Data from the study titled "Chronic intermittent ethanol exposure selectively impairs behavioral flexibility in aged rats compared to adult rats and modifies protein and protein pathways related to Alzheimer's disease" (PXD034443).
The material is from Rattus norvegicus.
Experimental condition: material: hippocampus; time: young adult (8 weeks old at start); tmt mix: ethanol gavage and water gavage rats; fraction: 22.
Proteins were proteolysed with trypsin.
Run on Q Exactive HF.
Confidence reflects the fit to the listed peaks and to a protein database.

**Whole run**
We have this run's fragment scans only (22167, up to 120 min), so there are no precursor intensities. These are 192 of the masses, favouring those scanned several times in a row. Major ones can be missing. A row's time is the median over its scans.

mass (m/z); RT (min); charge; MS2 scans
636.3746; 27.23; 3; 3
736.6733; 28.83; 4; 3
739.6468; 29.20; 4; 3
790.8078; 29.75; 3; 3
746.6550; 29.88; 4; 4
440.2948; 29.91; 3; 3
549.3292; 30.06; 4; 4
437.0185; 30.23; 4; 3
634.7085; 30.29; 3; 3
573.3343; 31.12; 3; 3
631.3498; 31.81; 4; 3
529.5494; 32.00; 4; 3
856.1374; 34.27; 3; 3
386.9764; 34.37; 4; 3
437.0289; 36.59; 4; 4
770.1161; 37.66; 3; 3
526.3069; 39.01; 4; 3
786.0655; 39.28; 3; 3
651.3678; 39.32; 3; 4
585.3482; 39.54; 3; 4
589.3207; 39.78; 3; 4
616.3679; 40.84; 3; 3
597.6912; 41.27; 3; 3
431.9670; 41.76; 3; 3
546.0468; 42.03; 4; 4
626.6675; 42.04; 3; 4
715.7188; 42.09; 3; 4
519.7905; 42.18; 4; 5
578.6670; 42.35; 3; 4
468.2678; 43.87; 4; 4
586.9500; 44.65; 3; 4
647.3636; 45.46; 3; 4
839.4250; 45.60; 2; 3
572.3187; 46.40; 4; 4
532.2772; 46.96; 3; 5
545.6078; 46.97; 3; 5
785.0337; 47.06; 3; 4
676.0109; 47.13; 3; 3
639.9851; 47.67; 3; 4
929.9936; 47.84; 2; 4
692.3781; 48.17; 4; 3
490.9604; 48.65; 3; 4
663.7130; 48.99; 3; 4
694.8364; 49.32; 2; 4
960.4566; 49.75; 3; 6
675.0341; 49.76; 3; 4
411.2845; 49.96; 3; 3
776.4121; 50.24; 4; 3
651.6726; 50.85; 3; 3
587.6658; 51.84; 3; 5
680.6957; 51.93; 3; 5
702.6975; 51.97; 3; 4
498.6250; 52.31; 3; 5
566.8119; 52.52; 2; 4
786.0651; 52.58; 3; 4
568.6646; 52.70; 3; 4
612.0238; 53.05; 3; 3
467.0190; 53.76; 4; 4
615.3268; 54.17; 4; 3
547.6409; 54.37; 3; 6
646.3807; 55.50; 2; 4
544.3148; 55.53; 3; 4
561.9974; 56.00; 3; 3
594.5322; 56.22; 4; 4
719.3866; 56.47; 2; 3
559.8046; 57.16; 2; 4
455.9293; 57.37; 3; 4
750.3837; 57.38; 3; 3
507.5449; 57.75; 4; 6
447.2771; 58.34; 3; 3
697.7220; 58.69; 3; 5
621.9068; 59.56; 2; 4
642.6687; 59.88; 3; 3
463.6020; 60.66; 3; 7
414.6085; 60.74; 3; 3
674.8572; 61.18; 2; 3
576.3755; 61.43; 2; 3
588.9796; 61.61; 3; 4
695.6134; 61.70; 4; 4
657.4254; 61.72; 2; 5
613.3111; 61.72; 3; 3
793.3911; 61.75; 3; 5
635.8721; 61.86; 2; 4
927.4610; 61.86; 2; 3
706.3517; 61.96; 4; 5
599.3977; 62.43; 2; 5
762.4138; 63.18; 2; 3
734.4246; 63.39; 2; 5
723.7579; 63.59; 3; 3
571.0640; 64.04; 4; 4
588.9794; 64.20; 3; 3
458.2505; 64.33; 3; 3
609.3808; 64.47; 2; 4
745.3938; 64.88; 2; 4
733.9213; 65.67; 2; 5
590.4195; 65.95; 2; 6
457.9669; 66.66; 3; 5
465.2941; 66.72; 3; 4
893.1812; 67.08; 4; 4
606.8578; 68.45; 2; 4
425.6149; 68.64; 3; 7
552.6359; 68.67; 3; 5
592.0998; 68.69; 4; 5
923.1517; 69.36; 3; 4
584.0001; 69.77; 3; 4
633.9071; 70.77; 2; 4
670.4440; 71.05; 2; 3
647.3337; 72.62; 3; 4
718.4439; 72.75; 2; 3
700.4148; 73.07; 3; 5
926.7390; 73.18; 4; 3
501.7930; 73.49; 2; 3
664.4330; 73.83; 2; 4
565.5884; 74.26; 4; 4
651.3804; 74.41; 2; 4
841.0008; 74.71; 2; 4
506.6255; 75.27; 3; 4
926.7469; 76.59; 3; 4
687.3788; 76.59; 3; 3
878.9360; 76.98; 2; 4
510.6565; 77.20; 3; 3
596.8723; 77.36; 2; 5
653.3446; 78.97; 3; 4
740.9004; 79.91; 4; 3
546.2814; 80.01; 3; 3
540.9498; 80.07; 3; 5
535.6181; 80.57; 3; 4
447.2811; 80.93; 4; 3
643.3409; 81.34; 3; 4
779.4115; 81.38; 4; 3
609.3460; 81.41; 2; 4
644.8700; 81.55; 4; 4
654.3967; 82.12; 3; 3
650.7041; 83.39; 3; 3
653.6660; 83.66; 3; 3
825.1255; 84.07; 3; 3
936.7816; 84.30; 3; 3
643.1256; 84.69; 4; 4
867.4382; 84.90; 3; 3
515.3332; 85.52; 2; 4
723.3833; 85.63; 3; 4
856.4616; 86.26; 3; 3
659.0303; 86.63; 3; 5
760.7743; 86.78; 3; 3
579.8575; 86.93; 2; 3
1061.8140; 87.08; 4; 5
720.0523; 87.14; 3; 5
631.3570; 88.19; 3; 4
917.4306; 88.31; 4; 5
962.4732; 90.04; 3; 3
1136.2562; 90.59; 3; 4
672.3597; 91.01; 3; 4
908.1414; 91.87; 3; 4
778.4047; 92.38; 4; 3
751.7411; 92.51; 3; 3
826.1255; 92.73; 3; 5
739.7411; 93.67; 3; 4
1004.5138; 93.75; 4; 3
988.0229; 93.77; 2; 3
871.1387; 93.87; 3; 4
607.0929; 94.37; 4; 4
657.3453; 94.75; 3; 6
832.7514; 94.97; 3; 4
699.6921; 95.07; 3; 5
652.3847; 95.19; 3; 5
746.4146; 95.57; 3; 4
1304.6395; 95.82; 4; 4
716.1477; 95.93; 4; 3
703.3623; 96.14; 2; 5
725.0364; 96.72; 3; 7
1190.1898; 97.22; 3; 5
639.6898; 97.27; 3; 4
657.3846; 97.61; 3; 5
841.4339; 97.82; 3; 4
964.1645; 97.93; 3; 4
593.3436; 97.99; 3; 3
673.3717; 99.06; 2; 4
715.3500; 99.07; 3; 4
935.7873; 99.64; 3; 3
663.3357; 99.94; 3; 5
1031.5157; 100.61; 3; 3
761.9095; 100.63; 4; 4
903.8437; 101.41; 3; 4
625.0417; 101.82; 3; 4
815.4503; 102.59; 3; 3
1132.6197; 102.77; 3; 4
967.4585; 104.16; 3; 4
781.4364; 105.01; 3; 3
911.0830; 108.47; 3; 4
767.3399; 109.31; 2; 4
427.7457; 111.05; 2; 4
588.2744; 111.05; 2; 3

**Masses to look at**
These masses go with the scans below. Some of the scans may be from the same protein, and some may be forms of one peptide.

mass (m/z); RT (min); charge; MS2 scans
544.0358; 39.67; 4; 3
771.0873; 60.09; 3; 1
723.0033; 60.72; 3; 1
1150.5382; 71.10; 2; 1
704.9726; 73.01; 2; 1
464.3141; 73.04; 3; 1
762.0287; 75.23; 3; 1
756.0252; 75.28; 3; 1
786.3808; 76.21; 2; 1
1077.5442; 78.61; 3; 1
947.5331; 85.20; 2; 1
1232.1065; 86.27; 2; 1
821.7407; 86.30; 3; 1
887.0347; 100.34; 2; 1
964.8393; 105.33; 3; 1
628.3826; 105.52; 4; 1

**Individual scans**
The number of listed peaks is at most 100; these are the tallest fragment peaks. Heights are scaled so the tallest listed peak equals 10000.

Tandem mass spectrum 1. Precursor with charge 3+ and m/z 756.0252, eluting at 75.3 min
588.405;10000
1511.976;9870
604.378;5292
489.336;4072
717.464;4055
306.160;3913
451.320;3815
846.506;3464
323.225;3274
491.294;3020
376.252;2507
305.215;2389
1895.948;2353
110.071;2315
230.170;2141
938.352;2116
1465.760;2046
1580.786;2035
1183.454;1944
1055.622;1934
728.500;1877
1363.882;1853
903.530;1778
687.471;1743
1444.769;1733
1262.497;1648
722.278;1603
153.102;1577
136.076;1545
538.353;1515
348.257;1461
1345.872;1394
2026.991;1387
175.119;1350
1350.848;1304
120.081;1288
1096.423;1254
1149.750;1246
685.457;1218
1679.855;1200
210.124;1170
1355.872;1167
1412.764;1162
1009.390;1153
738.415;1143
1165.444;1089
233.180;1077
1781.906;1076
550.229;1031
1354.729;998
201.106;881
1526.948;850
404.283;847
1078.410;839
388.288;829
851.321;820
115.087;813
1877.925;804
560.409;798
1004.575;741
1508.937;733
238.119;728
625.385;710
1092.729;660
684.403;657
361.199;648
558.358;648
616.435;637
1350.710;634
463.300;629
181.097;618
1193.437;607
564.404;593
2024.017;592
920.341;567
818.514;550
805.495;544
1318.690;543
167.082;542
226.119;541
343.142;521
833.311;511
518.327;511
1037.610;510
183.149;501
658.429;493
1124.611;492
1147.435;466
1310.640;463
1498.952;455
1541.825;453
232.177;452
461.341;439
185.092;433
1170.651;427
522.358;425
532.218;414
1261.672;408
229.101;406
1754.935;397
Interpreted peaks: y1 175.119, intact tag 305.215, y2 306.160, a1 463.300, b1 491.294, y4-H2O 532.218, y4 550.229, b2 604.378, b3 717.464, y6 722.278, a4 818.514, y7-H2O 833.311, b4 846.506, y7 851.321, b5 903.530, y8-H2O 920.341, y8 938.352, b6 1004.575, y9 1009.390, y10-H2O 1078.410, y10 1096.423, y11-H2O 1147.435, y11 1165.444, b8 1170.651, y12 1262.497
Best match: (tmtpro)-WLLEGTPS(-h2o)SASEGDEDMR (moderate) or (tmtpro)-WLLEGTPSS(-h2o)ASEGDEDMR (very low)
Protein: Paralemmin-1 (Palm, Q920Q0)

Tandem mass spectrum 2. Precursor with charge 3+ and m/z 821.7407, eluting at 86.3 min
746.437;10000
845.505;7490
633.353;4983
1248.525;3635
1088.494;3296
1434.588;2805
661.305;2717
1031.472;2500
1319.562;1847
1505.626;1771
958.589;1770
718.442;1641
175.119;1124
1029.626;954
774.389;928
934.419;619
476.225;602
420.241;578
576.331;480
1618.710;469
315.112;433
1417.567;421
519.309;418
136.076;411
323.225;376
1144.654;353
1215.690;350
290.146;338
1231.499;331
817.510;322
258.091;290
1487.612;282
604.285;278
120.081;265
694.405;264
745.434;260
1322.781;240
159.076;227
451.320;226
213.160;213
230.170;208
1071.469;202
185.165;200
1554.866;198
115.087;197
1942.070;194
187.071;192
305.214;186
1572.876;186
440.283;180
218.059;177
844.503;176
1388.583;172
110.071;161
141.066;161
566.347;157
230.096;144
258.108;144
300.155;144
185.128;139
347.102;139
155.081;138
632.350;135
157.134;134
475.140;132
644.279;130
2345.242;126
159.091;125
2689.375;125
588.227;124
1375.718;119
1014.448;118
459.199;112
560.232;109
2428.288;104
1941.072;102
Interpreted peaks: internal GP 155.081, internal LA-CO 157.134, internal AN(deam)-CO 159.076, imm W 159.091, y1 175.119, internal LA 185.128, internal IV-CO 185.165, internal AN(deam) 187.071, internal IV 213.160, internal C(cam)G 218.059, internal PC(cam)-CO 230.096, internal PC(cam) 258.091, internal AN(deam)A 258.108, y2 290.146, internal LAN(deam) 300.155, intact tag 305.214, internal C(cam)GP 315.112, internal N(deam)AC(cam) 347.102, b1 420.241, y3-NH3 459.199, internal C(cam)GPC(cam) 475.140, y3 476.225, b2 519.309, b3 576.331, y4 604.285, b4 633.353, y5-NH3 644.279, y5 661.305, a5 718.442, b5 746.437, y6 774.389, a6 817.510, b6 845.505, y7 934.419, b7 958.589, y8-NH3 1014.448, b8 1029.626, y8 1031.472, y9-NH3 1071.469, y9 1088.494, b9 1144.654, b10 1215.690, y10-NH3 1231.499, y10 1248.525, y11 1319.562, b11 1375.718, y12-NH3 1417.567, y12 1434.588, y13-H2O 1487.612, y13 1505.626, y14 1618.710
Best match: (tmtpro)-DVGGIVLAN(deam)AC(cam)GPC(cam)IGQWDR (very high)
Protein: Aconitate hydratase, mitochondrial (Aco2, Q9ER34)

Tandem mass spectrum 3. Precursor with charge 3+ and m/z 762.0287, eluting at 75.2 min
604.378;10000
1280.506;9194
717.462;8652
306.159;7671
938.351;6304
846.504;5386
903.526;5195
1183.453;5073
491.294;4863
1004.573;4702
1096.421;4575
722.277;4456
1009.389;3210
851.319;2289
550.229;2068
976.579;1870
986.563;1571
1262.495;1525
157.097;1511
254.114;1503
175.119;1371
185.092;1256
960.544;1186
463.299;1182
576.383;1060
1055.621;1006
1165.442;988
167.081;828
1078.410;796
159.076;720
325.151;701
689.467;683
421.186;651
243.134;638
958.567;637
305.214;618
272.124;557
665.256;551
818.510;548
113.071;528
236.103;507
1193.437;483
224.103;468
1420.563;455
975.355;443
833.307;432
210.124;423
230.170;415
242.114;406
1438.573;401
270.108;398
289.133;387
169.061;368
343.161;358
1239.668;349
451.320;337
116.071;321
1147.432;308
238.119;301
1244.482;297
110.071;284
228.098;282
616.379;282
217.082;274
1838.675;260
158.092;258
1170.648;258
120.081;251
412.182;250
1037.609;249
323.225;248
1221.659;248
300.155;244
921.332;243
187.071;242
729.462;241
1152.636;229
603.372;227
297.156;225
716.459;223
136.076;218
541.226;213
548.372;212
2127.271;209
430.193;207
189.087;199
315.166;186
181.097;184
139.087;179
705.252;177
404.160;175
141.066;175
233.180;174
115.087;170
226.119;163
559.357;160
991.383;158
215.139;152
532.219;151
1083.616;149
Interpreted peaks: internal GT-H2O 141.066, internal PS-CO 157.097, y1-NH3 158.092, internal GT 159.076, internal PS-H2O 167.081, internal EG-H2O 169.061, y1 175.119, internal PS 185.092, internal EG 187.071, internal SE-CO 189.087, internal LE-CO 215.139, internal SE 217.082, internal LE 243.134, internal PSS-H2O 254.114, internal PSS 272.124, y2-NH3 289.133, internal LEG 300.155, intact tag 305.214, y2 306.159, internal GTPS 343.161, y3-NH3 404.160, y3 421.186, internal PSSAS 430.193, a1 463.299, b1 491.294, y4-H2O 532.219, y4 550.229, a2 576.383, b2 604.378, y5 665.256, a3 689.467, y6-NH3 705.252, b3 717.462, y6 722.277, a4 818.510, y7-H2O 833.307, b4 846.504, y7 851.319, b5 903.526, y8-NH3 921.332, y8 938.351, a6 976.579, b6-H2O 986.563, y9-H2O 991.383, b6 1004.573, y9 1009.389, y10-H2O 1078.410, b7-H2O 1083.616, y10 1096.421, y11-H2O 1165.442, b8-H2O 1170.648, y11 1183.453, y12-H2O 1262.495, y12 1280.506, y14-H2O 1420.563, y14 1438.573
Best match: (tmtpro)-WLLEGTPSSASEGDEDMR (very high)
Protein: Paralemmin-1 (Palm, Q920Q0)

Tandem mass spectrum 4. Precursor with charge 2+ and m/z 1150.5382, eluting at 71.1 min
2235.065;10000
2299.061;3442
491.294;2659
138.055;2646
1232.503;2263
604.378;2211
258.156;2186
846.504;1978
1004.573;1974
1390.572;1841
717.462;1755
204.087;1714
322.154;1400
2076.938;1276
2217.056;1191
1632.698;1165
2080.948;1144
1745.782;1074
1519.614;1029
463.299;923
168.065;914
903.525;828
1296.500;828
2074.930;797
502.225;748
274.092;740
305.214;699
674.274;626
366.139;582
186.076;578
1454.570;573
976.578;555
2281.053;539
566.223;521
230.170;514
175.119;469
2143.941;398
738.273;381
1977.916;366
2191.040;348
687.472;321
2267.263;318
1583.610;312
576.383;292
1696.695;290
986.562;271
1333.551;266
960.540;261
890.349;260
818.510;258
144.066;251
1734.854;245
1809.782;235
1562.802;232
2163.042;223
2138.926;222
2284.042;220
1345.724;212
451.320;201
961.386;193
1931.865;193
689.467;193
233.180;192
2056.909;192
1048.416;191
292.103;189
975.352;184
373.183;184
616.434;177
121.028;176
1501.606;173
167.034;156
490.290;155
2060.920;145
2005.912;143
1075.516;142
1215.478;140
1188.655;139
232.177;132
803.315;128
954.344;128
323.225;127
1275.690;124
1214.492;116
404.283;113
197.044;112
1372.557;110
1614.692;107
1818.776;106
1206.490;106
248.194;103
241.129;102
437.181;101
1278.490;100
Compared with scan 3, the neutral mass is about 16.00 Da heavier. The peaks in common include scan 3's b1, b2, b3, b4, b5, b6 and y1. Moved by the same mass: that scan's y2 to 322.154, y3 to 437.181, y4 to 566.223, y6 to 738.273, y8 to 954.344.
Interpreted peaks: y1 175.119, y2-CH4SO 258.156, intact tag 305.214, y2 322.154, y3-CH4SO 373.183, y3 437.181, a1 463.299, b1 491.294, y4-CH4SO 502.225, y4 566.223, a2 576.383, b2 604.378, y6-CH4SO 674.274, a3 689.467, b3 717.462, y6 738.273, y7-CH4SO 803.315, a4 818.510, b4 846.504, y8-CH4SO 890.349, b5 903.525, y8 954.344, y9-CH4SO 961.386, a6 976.578, b6-H2O 986.562, b6 1004.573, y10-CH4SO 1048.416, b8 1188.655, y12-CH4SO 1232.503, b9 1275.690, y12-H2O 1278.490, y12 1296.500, y13-CH4SO 1333.551, y14-CH4SO 1390.572, y14 1454.570, y15-CH4SO 1519.614, b12 1562.802, y15 1583.610, y16-CH4SO 1632.698, y16 1696.695, b14 1734.854, y17-CH4SO 1745.782, y17 1809.782
Best match: (tmtpro)-WLLEGTPSSASEGDEDM(ox)R (very high)
Protein: Paralemmin-1 (Palm, Q920Q0)

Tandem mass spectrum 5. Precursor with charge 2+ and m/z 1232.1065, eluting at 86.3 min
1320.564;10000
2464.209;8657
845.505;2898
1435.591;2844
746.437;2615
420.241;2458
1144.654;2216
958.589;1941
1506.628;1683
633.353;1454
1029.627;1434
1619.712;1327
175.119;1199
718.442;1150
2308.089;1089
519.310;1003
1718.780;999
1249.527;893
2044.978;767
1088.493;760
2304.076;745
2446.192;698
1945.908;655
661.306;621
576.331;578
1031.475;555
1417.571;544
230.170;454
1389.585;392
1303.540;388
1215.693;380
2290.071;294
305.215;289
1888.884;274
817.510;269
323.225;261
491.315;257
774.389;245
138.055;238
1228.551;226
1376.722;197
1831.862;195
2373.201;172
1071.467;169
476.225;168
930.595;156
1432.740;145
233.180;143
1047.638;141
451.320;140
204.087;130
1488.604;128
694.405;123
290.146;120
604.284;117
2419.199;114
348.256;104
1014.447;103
The same neutral mass as scan 2, in a different charge state and at about the same time. Recurring here: scan 2's y1, y2, y3, y4, y5, y6, y8 and y9.
Interpreted peaks: y1 175.119, y2 290.146, intact tag 305.215, b1 420.241, y3 476.225, a2 491.315, b2 519.310, b3 576.331, y4 604.284, b4 633.353, y5 661.306, a5 718.442, b5 746.437, y6 774.389, a6 817.510, b6 845.505, a7 930.595, b7 958.589, y8-NH3 1014.447, b8 1029.627, y8 1031.475, y9-NH3 1071.467, y9 1088.493, b9 1144.654, b10 1215.693, y12-NH3 1417.571, b12 1432.740, y13-NH3 1488.604
Best match: (tmtpro)-DVGGIVLAN(deam)AC(cam)GPC(cam)IGQWDR (very high)
Protein: Aconitate hydratase, mitochondrial (Aco2, Q9ER34)

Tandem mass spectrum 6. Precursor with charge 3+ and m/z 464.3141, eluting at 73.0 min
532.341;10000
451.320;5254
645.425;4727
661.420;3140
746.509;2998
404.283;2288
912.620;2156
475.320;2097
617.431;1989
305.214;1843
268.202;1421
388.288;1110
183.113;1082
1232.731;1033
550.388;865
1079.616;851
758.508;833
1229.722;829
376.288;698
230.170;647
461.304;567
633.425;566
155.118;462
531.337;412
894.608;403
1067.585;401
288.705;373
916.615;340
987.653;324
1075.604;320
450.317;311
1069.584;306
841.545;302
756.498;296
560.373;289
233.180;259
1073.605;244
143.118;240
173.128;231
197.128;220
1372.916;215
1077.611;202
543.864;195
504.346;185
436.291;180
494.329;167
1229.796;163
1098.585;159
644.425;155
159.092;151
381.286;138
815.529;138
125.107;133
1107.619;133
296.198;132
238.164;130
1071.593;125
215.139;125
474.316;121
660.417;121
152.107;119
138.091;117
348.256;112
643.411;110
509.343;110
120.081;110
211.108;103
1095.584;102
Interpreted peaks: internal T(-h2o)V-CO 155.118, internal T(-h2o)V 183.113, internal LT(-h2o) 197.128, internal LT(-h2o)V 296.198, intact tag 305.214, a1 376.288, b1 404.283, y1 451.320, b2 475.320, y7^2 494.329, a3 504.346, b3 532.341, y2 550.388, a4 617.431, y3 633.425, b4 645.425, y4 746.509, b5 758.508, b6 841.545, y6 916.615, y7 987.653
Best match: (tmtpro)-VAGILT(-h2o)VK(tmtpro) (high)
Protein: Aconitate hydratase, mitochondrial (Aco2, Q9ER34)

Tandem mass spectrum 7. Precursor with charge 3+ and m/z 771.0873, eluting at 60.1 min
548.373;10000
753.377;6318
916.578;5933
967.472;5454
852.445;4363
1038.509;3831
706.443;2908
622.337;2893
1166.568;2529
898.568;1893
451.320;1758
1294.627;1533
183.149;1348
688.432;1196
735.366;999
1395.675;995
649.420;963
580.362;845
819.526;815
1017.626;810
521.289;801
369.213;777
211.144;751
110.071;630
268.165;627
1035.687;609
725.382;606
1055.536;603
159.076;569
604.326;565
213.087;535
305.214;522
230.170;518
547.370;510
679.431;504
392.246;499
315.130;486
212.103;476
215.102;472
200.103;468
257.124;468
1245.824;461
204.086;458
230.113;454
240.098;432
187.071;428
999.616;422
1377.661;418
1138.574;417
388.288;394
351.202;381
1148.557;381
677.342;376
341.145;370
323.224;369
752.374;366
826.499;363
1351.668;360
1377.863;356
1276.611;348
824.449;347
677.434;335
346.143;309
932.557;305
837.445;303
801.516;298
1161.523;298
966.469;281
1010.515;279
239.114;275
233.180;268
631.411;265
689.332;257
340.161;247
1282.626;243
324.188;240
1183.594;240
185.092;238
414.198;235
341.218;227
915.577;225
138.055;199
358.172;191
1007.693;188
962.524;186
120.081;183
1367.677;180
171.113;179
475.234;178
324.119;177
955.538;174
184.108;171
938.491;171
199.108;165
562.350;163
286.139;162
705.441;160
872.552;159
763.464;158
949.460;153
Interpreted peaks: internal GT 159.076, internal LG 171.113, internal PL-CO 183.149, internal N(deam)A 187.071, internal TP 199.108, internal AQ 200.103, internal PL 211.144, internal QT-H2O 212.103, internal VN(deam) 215.102, internal QT 230.113, internal QQ 257.124, internal PLG 268.165, internal VN(deam)A 286.139, intact tag 305.214, internal N(deam)AQ 315.130, internal QQT-H2O 340.161, internal MVN(deam) 346.143, internal QQT 358.172, internal TPLG 369.213, b1 392.246, internal VN(deam)AQ 414.198, y1 451.320, b2 521.289, y2 548.373, b3-H2O 604.326, b3 622.337, y3-H2O 631.411, y3 649.420, y4-H2O 688.432, y4 706.443, a4 725.382, b4-H2O 735.366, b4 753.377, y5-H2O 801.516, y5 819.526, a5 824.449, b5 852.445, y6-H2O 898.568, y6 916.578, b6-H2O 949.460, b6 967.472, y7-H2O 999.616, a7 1010.515, y7 1017.626, b7 1038.509, a8 1138.574, b8-H2O 1148.557, b8 1166.568, b9-H2O 1276.611, b9 1294.627, a10 1367.677, b10-H2O 1377.661, b10 1395.675
Best match: (tmtpro)-SETMVN(deam)AQQTPLGTPK(tmtpro) (very high)
Protein: Paralemmin-1 (Palm, Q920Q0)

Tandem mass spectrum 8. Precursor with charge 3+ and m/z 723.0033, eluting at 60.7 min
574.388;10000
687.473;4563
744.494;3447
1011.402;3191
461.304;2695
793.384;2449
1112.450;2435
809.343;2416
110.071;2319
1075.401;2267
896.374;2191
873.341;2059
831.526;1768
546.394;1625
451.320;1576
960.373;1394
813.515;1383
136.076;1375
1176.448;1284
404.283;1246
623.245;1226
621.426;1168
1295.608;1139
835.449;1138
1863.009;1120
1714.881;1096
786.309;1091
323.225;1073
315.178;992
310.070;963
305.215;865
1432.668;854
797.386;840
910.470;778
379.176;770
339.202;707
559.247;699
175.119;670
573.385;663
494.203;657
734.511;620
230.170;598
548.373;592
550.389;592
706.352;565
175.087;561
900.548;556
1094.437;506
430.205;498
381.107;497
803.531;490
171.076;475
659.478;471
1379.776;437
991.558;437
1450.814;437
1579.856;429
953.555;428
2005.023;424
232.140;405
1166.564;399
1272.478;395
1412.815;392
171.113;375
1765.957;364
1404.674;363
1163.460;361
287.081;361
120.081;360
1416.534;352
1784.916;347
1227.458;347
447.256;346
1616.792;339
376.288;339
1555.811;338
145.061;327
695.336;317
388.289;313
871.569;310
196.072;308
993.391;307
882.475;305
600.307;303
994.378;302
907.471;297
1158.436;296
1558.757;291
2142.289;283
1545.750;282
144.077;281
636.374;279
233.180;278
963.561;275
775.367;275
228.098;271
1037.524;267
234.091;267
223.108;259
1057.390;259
Interpreted peaks: imm Y 136.076, internal GS 145.061, internal GL 171.113, y1 175.119, y2 232.140, intact tag 305.215, y3-CH4SO 315.178, a1 376.288, y3 379.176, b1 404.283, y4-CH4SO 430.205, b2 461.304, y4 494.203, a3 546.394, y5-CH4SO 559.247, b3 574.388, y5 623.245, a4 659.478, b4 687.473, b5 744.494, y6 786.309, a6 803.531, y7-CH4SO 809.343, b6-H2O 813.515, b6 831.526, y7 873.341, y8-CH4SO 896.374, y8 960.373, a7 963.561, b7 991.558, y9-CH4SO 1011.402, y9-H2O 1057.390, y9 1075.401, y10-CH4SO 1112.450, y10-H2O 1158.436, y10 1176.448, y11-CH4SO 1272.478, y13-CH4SO 1416.534
Best match: (tmtpro)-VGLIGSC(cam)TN(deam)SSYEDM(ox)GR (very high)
Protein: Aconitate hydratase, mitochondrial (Aco2, Q9ER34)

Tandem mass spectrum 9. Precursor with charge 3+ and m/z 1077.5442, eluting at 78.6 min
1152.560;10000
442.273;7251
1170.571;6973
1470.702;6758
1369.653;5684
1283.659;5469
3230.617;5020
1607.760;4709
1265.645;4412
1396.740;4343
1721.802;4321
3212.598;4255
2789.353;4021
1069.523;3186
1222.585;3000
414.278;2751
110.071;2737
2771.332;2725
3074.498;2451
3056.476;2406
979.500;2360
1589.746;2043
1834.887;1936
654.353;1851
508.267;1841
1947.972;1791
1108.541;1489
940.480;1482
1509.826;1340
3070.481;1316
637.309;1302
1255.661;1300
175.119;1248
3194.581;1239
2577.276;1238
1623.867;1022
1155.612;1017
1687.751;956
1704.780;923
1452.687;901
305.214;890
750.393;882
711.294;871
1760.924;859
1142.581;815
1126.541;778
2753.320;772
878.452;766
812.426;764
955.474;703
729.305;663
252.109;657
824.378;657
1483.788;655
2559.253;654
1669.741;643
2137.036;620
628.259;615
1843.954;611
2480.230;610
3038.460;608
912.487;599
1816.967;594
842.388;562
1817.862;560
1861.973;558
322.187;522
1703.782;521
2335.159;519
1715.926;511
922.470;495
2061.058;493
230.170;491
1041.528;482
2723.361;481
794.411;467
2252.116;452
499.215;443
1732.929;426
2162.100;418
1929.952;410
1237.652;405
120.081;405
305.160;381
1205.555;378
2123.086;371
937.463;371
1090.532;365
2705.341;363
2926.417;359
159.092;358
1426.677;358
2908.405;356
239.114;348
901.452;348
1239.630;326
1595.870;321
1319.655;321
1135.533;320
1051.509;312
Interpreted peaks: imm H 110.071, imm F 120.081, imm W 159.092, y1 175.119, internal HT 239.114, internal NH 252.109, y2-NH3 305.160, intact tag 305.214, y2 322.187, a1 414.278, b1 442.273, internal PN(deam)GTQ 499.215, y3 508.267, internal PN(deam)GTQE 628.259, y4 637.309, b3 654.353, y5 750.393, b5-H2O 794.411, b5 812.426, y6 878.452, a6 912.487, b6-H2O 922.470, b6 940.480, y7 979.500, a7 1041.528, b7-H2O 1051.509, b7 1069.523, y8-H2O 1090.532, y8 1108.541, a8 1142.581, b8-H2O 1152.560, b8 1170.571, y9-NH3 1205.555, y9 1222.585, a9 1255.661, b9-H2O 1265.645, b9 1283.659, y10 1369.653, b10 1396.740, y11-H2O 1452.687, y11 1470.702, b11 1509.826, y12-H2O 1589.746, a12 1595.870, y12 1607.760, b12 1623.867, y13-H2O 1703.782, y13-NH3 1704.780, y13 1721.802, a13 1732.929, b13 1760.924, y14-NH3 1817.862, y14 1834.887, b14-H2O 1843.954, b14 1861.973, y15-H2O 1929.952, y15 1947.972, y16 2061.058, b16 2123.086, y17 2162.100, b17 2252.116, b18-H2O 2335.159, y21-H2O 2559.253, y21 2577.276, b21-H2O 2705.341, b21 2723.361, y23-H2O 2771.332, y23 2789.353, precursor 3230.617
Best match: (tmtpro)-HPN(deam)GTQETILLNHTFNETQIEWFR (very high)
Protein: Aconitate hydratase, mitochondrial (Aco2, Q9ER34)

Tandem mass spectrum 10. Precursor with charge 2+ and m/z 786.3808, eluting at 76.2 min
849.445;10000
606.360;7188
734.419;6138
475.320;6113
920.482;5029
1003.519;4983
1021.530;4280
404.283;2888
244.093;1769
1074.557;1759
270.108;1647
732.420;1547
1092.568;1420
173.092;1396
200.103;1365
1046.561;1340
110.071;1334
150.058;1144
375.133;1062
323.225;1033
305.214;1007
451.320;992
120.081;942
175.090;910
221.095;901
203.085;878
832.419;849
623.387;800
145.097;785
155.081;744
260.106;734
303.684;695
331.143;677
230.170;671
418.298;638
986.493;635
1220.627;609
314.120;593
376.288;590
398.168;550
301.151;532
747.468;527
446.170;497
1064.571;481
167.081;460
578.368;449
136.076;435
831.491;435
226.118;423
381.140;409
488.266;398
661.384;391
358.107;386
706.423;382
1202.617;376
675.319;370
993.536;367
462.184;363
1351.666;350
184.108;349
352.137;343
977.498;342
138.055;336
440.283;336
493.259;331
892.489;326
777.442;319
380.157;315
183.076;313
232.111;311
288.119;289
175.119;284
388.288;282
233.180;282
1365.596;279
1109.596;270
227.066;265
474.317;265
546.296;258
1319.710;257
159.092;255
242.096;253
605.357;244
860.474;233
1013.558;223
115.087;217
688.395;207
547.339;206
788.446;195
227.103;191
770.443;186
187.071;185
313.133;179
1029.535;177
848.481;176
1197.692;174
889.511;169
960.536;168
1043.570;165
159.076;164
Interpreted peaks: internal AT-CO 145.097, y1 150.058, internal AT-H2O 155.081, internal DA-CO 159.076, internal AT 173.092, internal DA 187.071, internal AQ 200.103, y2-H2O 203.085, y2 221.095, internal MQ-CO 232.111, internal QD 244.093, internal MQ 260.106, internal DAT-H2O 270.108, internal DAT 288.119, internal TAQ 301.151, intact tag 305.214, internal AMQ 331.143, y3 352.137, internal MQD 375.133, a1 376.288, b1 404.283, internal AMQD 446.170, y4-H2O 462.184, b2 475.320, a3 578.368, b3 606.360, a4 706.423, b4 734.419, b5-NH3 832.419, b5 849.445, a6 892.489, b6 920.482, a7 993.536, b7-H2O 1003.519, b7 1021.530, a8 1064.571, b8-H2O 1074.557, b8 1092.568, b9-H2O 1202.617, b9 1220.627, b10 1351.666
Best match: (tmtpro)-VAMQDATAQMAM (very high)
Protein: Aconitate hydratase, mitochondrial (Aco2, Q9ER34)

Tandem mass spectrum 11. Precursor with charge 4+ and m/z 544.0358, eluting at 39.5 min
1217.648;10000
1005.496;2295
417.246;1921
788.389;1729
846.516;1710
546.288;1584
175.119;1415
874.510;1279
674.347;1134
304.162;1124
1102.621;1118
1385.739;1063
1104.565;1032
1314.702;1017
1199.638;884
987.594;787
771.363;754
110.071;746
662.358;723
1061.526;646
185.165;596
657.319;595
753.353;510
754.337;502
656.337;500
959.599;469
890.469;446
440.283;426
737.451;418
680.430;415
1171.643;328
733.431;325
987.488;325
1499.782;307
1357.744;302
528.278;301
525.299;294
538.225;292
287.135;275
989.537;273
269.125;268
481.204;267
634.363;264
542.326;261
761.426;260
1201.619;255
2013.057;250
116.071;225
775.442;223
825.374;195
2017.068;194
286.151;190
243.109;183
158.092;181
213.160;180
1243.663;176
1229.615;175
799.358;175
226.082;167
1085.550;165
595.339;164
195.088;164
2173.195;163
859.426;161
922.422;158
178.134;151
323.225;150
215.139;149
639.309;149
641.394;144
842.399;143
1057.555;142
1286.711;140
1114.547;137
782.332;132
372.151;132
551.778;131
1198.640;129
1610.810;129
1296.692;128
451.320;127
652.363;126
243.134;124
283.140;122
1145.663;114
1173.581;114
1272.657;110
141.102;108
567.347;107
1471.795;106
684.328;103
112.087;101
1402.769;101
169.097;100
Interpreted peaks: imm H 110.071, imm R-NH3 112.087, internal PA-CO 141.102, y1-NH3 158.092, internal PA 169.097, y1 175.119, internal GH 195.088, internal EI-CO 215.139, internal NQ 243.109, internal EI 243.134, internal PAN 283.140, y2-H2O 286.151, y2-NH3 287.135, y2 304.162, internal NQE 372.151, y3 417.246, internal HLDD 481.204, y4-H2O 528.278, y4 546.288, y5-H2O 656.337, y5-NH3 657.319, y5 674.347, b3 680.430, b4 737.451, y6-NH3 771.363, y6 788.389, y7-NH3 842.399, a5 846.516, y7 859.426, b5 874.510, a6 959.599, b6 987.594, b7 1102.621, b8-H2O 1199.638, b8 1217.648, a9 1286.711, b9-H2O 1296.692, b9 1314.702, a10 1357.744, b10 1385.739, a11 1471.795, b11 1499.782, b12-NH3 1610.810
Best match: (tmtpro)-IVYGHLDDPANQEIER (very high)
Protein: Aconitate hydratase, mitochondrial (Aco2, Q9ER34)

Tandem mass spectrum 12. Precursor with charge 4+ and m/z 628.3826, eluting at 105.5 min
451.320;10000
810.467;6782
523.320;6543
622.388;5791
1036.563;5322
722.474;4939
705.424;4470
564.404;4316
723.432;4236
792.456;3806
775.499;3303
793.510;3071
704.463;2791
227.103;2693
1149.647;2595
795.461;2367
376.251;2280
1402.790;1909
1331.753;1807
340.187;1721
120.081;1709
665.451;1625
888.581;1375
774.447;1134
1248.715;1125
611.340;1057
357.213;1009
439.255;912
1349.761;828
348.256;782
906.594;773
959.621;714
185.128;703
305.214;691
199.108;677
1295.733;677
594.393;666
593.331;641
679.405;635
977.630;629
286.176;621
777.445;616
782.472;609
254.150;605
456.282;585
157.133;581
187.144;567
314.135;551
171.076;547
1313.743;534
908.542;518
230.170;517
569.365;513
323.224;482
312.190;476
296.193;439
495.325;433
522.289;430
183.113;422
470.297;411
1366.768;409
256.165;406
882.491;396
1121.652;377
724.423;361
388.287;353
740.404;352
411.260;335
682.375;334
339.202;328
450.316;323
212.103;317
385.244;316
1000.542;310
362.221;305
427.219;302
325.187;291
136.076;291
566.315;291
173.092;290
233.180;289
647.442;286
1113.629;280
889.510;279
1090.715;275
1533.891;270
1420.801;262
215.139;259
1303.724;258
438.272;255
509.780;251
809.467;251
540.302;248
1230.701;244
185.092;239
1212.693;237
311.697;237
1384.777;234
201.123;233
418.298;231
Interpreted peaks: imm F 120.081, internal AL-CO 157.133, internal TA 173.092, internal VT-H2O 183.113, internal SP 185.092, internal AL 185.128, internal TL-CO 187.144, internal PE-CO 199.108, internal VT 201.123, internal TL 215.139, internal PE 227.103, internal ALA 256.165, internal TAL 286.176, intact tag 305.214, internal SPE 314.135, internal PEI 340.187, a1 348.256, internal TALA 357.213, b1 376.251, internal IVTA 385.244, internal SPEI 427.219, internal PEIV 439.255, y1 451.320, a2 495.325, b2 523.320, internal PEIVT 540.302, y2 564.404, a3 594.393, internal PEIVTA 611.340, b3 622.388, y3-H2O 647.442, y3 665.451, y4-H2O 704.463, b4-H2O 705.424, y4 722.474, b4 723.432, y5-H2O 775.499, a5 782.472, b5-H2O 792.456, y5 793.510, b5 810.467, y6-H2O 888.581, b6-H2O 889.510, y6 906.594, y7-H2O 959.621, y7 977.630, b7 1036.563, y8 1090.715, a8 1121.652, b8 1149.647, b9-H2O 1230.701, b9 1248.715, b10-H2O 1331.753, b10 1349.761, b11-H2O 1402.790, b11 1420.801, b12 1533.891
Best match: (tmtpro)-AFVTSPEIVTALAIAGTLK(tmtpro) (very high)
Protein: Aconitate hydratase, mitochondrial (Aco2, Q9ER34)

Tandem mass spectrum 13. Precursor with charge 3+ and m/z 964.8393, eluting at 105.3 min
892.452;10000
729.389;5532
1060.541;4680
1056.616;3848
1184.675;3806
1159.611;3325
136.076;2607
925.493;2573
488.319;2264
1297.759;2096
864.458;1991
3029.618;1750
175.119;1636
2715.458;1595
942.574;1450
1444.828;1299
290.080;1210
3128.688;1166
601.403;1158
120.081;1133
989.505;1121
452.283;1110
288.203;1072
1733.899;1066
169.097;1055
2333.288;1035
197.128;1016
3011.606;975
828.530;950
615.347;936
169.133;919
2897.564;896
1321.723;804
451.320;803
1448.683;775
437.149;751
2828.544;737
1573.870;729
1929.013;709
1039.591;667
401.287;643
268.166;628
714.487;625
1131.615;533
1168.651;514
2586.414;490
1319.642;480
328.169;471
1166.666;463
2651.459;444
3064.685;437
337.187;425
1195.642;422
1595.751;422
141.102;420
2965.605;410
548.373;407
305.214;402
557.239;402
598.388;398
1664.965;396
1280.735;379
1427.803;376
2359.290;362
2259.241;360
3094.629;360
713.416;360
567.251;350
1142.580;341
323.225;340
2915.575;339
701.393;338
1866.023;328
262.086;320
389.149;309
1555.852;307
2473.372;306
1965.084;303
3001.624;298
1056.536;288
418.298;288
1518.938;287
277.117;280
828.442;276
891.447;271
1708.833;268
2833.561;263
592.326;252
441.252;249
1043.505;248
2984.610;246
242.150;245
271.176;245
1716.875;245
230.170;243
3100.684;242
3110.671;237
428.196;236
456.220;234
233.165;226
Interpreted peaks: imm F 120.081, imm Y 136.076, internal PA-CO 141.102, internal PA 169.097, y1 175.119, internal LQ 242.150, internal C(cam)E-CO 262.086, internal PAV 268.166, y2-NH3 271.176, internal EF 277.117, y2 288.203, internal C(cam)E 290.080, intact tag 305.214, internal VC(cam)E 389.149, y3 401.287, internal PAVC(cam) 428.196, internal C(cam)EF 437.149, b1 452.283, internal NNNL 456.220, y4 488.319, internal PAVC(cam)E 557.239, y5 601.403, b2 615.347, a3 701.393, y6 714.487, b3 729.389, y7 828.530, a4 864.458, b4 892.452, y8 942.574, b5 989.505, y9-NH3 1039.591, y9 1056.616, b6 1060.541, a7 1131.615, b7-NH3 1142.580, b7 1159.611, y10-H2O 1166.666, y10 1184.675, y11-NH3 1280.735, y11 1297.759, b8 1319.642, y12-NH3 1427.803, y12 1444.828, b9 1448.683, y13-H2O 1555.852, y13 1573.870, b10 1595.751, b11 1708.833, y14-NH3 1716.875, y14 1733.899
Best match: (tmtpro)-FYNYPAVC(cam)EFLQNNNLLSIIR (very high)
Protein: Serine/threonine-protein phosphatase 2B catalytic subunit beta isoform (Ppp3cb, P20651)

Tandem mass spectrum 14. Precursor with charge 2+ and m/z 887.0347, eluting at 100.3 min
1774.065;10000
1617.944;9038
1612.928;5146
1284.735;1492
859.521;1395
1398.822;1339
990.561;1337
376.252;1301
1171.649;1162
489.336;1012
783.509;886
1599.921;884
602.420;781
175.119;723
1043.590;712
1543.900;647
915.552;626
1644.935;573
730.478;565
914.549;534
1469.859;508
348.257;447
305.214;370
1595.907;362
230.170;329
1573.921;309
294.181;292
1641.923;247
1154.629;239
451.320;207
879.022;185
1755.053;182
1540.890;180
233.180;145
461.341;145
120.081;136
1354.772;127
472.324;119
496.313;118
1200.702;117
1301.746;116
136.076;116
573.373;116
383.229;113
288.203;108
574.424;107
Interpreted peaks: y1 175.119, y2 288.203, intact tag 305.214, a1 348.257, b1 376.252, internal PLTA 383.229, a2 461.341, y4 472.324, b2 489.336, internal PLTAL 496.313, y5 573.373, a3 574.424, b3 602.420, b4 730.478, y7 783.509, b5 859.521, y8 914.549, b6 990.561, y9 1043.590, y10-NH3 1154.629, y10 1171.649, b8 1200.702, y11 1284.735, b9 1301.746, b10-H2O 1354.772
Best match: (tmtpro)-ALLQEMPLTALLR (very high)
Protein: Ro60, Y RNA binding protein (Ro60, A0ABK0LK12)

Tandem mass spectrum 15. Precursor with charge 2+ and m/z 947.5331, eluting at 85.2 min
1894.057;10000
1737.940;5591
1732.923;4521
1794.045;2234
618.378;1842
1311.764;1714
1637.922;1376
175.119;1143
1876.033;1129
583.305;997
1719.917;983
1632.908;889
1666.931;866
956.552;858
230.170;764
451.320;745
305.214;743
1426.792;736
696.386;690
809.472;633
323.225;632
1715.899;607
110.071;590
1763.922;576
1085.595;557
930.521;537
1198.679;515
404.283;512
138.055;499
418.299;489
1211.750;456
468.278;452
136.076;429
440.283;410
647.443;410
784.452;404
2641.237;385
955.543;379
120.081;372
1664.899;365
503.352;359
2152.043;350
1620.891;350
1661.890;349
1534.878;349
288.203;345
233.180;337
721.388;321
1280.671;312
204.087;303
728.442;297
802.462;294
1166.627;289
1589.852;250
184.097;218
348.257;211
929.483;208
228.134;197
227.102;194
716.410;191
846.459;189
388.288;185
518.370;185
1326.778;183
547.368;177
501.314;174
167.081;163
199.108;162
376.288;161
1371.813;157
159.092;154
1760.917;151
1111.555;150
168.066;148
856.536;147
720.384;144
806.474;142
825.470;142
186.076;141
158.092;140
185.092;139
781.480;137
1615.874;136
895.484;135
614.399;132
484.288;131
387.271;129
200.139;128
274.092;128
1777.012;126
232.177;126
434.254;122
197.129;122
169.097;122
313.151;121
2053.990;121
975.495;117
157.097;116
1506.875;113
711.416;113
Interpreted peaks: imm Y 136.076, y1-NH3 158.092, y1 175.119, intact tag 305.214, y3 387.271, a1 440.283, b1 468.278, y4-NH3 484.288, y4 501.314, b2 583.305, y5 614.399, b3 696.386, y6-NH3 711.416, y6 728.442, a4 781.480, b4 809.472, y7 956.552, y8 1085.595, b6 1166.627, y9 1198.679, b7 1280.671, y10 1311.764, y11 1426.792, b10 1620.891, precursor 1894.057
Best match: (tmtpro)-YDLLEK(succ)NINIVR (high)
Protein: Aconitate hydratase, mitochondrial (Aco2, Q9ER34)

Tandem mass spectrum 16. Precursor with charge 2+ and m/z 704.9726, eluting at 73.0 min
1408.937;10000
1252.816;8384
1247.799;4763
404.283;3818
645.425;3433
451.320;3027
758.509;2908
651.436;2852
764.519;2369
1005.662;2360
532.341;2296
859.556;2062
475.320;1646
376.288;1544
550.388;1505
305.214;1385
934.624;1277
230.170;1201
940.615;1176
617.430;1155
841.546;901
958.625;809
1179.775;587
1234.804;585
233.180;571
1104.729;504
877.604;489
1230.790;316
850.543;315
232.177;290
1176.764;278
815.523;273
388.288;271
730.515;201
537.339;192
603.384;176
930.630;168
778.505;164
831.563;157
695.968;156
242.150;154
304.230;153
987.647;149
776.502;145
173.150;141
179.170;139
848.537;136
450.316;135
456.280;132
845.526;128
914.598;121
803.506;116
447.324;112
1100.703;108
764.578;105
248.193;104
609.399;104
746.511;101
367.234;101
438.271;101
Compared with scan 6, the neutral mass is about 18.01 Da heavier. Recurring here: that scan's b1, b2, b3, b4, b5, y1 and y2. Moved by the same mass: scan 6's b6 to 859.556, y3 to 651.436, y4 to 764.519, y6 to 934.624, y7 to 1005.662.
Interpreted peaks: internal AGI 242.150, intact tag 305.214, a1 376.288, b1 404.283, a2 447.324, y1 451.320, b2 475.320, b3 532.341, y2 550.388, a4 617.430, b4 645.425, y3 651.436, precursor-H2O^2 695.968, a5 730.515, y4-H2O 746.511, b5 758.509, y4 764.519, a6 831.563, b6-H2O 841.546, b6 859.556, y5 877.604, a7 930.630, y6 934.624, b7-H2O 940.615, b7 958.625, y7-H2O 987.647, y7 1005.662, precursor 1408.937
Best match: (tmtpro)-VAGILTVK(tmtpro) (very high)
Protein: Aconitate hydratase, mitochondrial (Aco2, Q9ER34)

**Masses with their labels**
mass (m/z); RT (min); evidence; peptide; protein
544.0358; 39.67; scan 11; (tmtpro)-IVYGHLDDPANQEIER; Aco2
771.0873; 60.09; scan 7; (tmtpro)-SETMVN(deam)AQQTPLGTPK(tmtpro); Palm
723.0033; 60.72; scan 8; (tmtpro)-VGLIGSC(cam)TN(deam)SSYEDM(ox)GR; Aco2
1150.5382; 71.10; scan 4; (tmtpro)-WLLEGTPSSASEGDEDM(ox)R; Palm
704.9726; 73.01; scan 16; (tmtpro)-VAGILTVK(tmtpro); Aco2
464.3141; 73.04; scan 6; (tmtpro)-VAGILT(-h2o)VK(tmtpro); Aco2
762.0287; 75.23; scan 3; (tmtpro)-WLLEGTPSSASEGDEDMR; Palm
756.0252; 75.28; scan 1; (tmtpro)-WLLEGTPS(-h2o)SASEGDEDMR (site uncertain); Palm
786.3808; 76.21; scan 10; (tmtpro)-VAMQDATAQMAM; Aco2
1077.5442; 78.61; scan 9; (tmtpro)-HPN(deam)GTQETILLNHTFNETQIEWFR; Aco2
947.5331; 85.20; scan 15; (tmtpro)-YDLLEK(succ)NINIVR; Aco2
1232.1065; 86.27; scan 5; (tmtpro)-DVGGIVLAN(deam)AC(cam)GPC(cam)IGQWDR; Aco2
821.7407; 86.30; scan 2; (tmtpro)-DVGGIVLAN(deam)AC(cam)GPC(cam)IGQWDR; Aco2
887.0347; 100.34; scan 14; (tmtpro)-ALLQEMPLTALLR; Ro60
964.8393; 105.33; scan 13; (tmtpro)-FYNYPAVC(cam)EFLQNNNLLSIIR; Ppp3cb
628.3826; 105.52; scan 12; (tmtpro)-AFVTSPEIVTALAIAGTLK(tmtpro); Aco2

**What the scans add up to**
- Scans 1, 3, 4 and 7: 2 peptides of Paralemmin-1 (Palm, Q920Q0). These scans cover residues 54-71 and 132-147 of its 383 residues.
- Scans 2, 5, 6, 8, 9, 10, 11, 12, 15 and 16: 8 peptides of Aconitate hydratase, mitochondrial (Aco2, Q9ER34). These scans cover residues 45-56, 69-84, 96-107, 251-258, 379-395, 438-457, 488-506 and 744-767 of its 780 residues.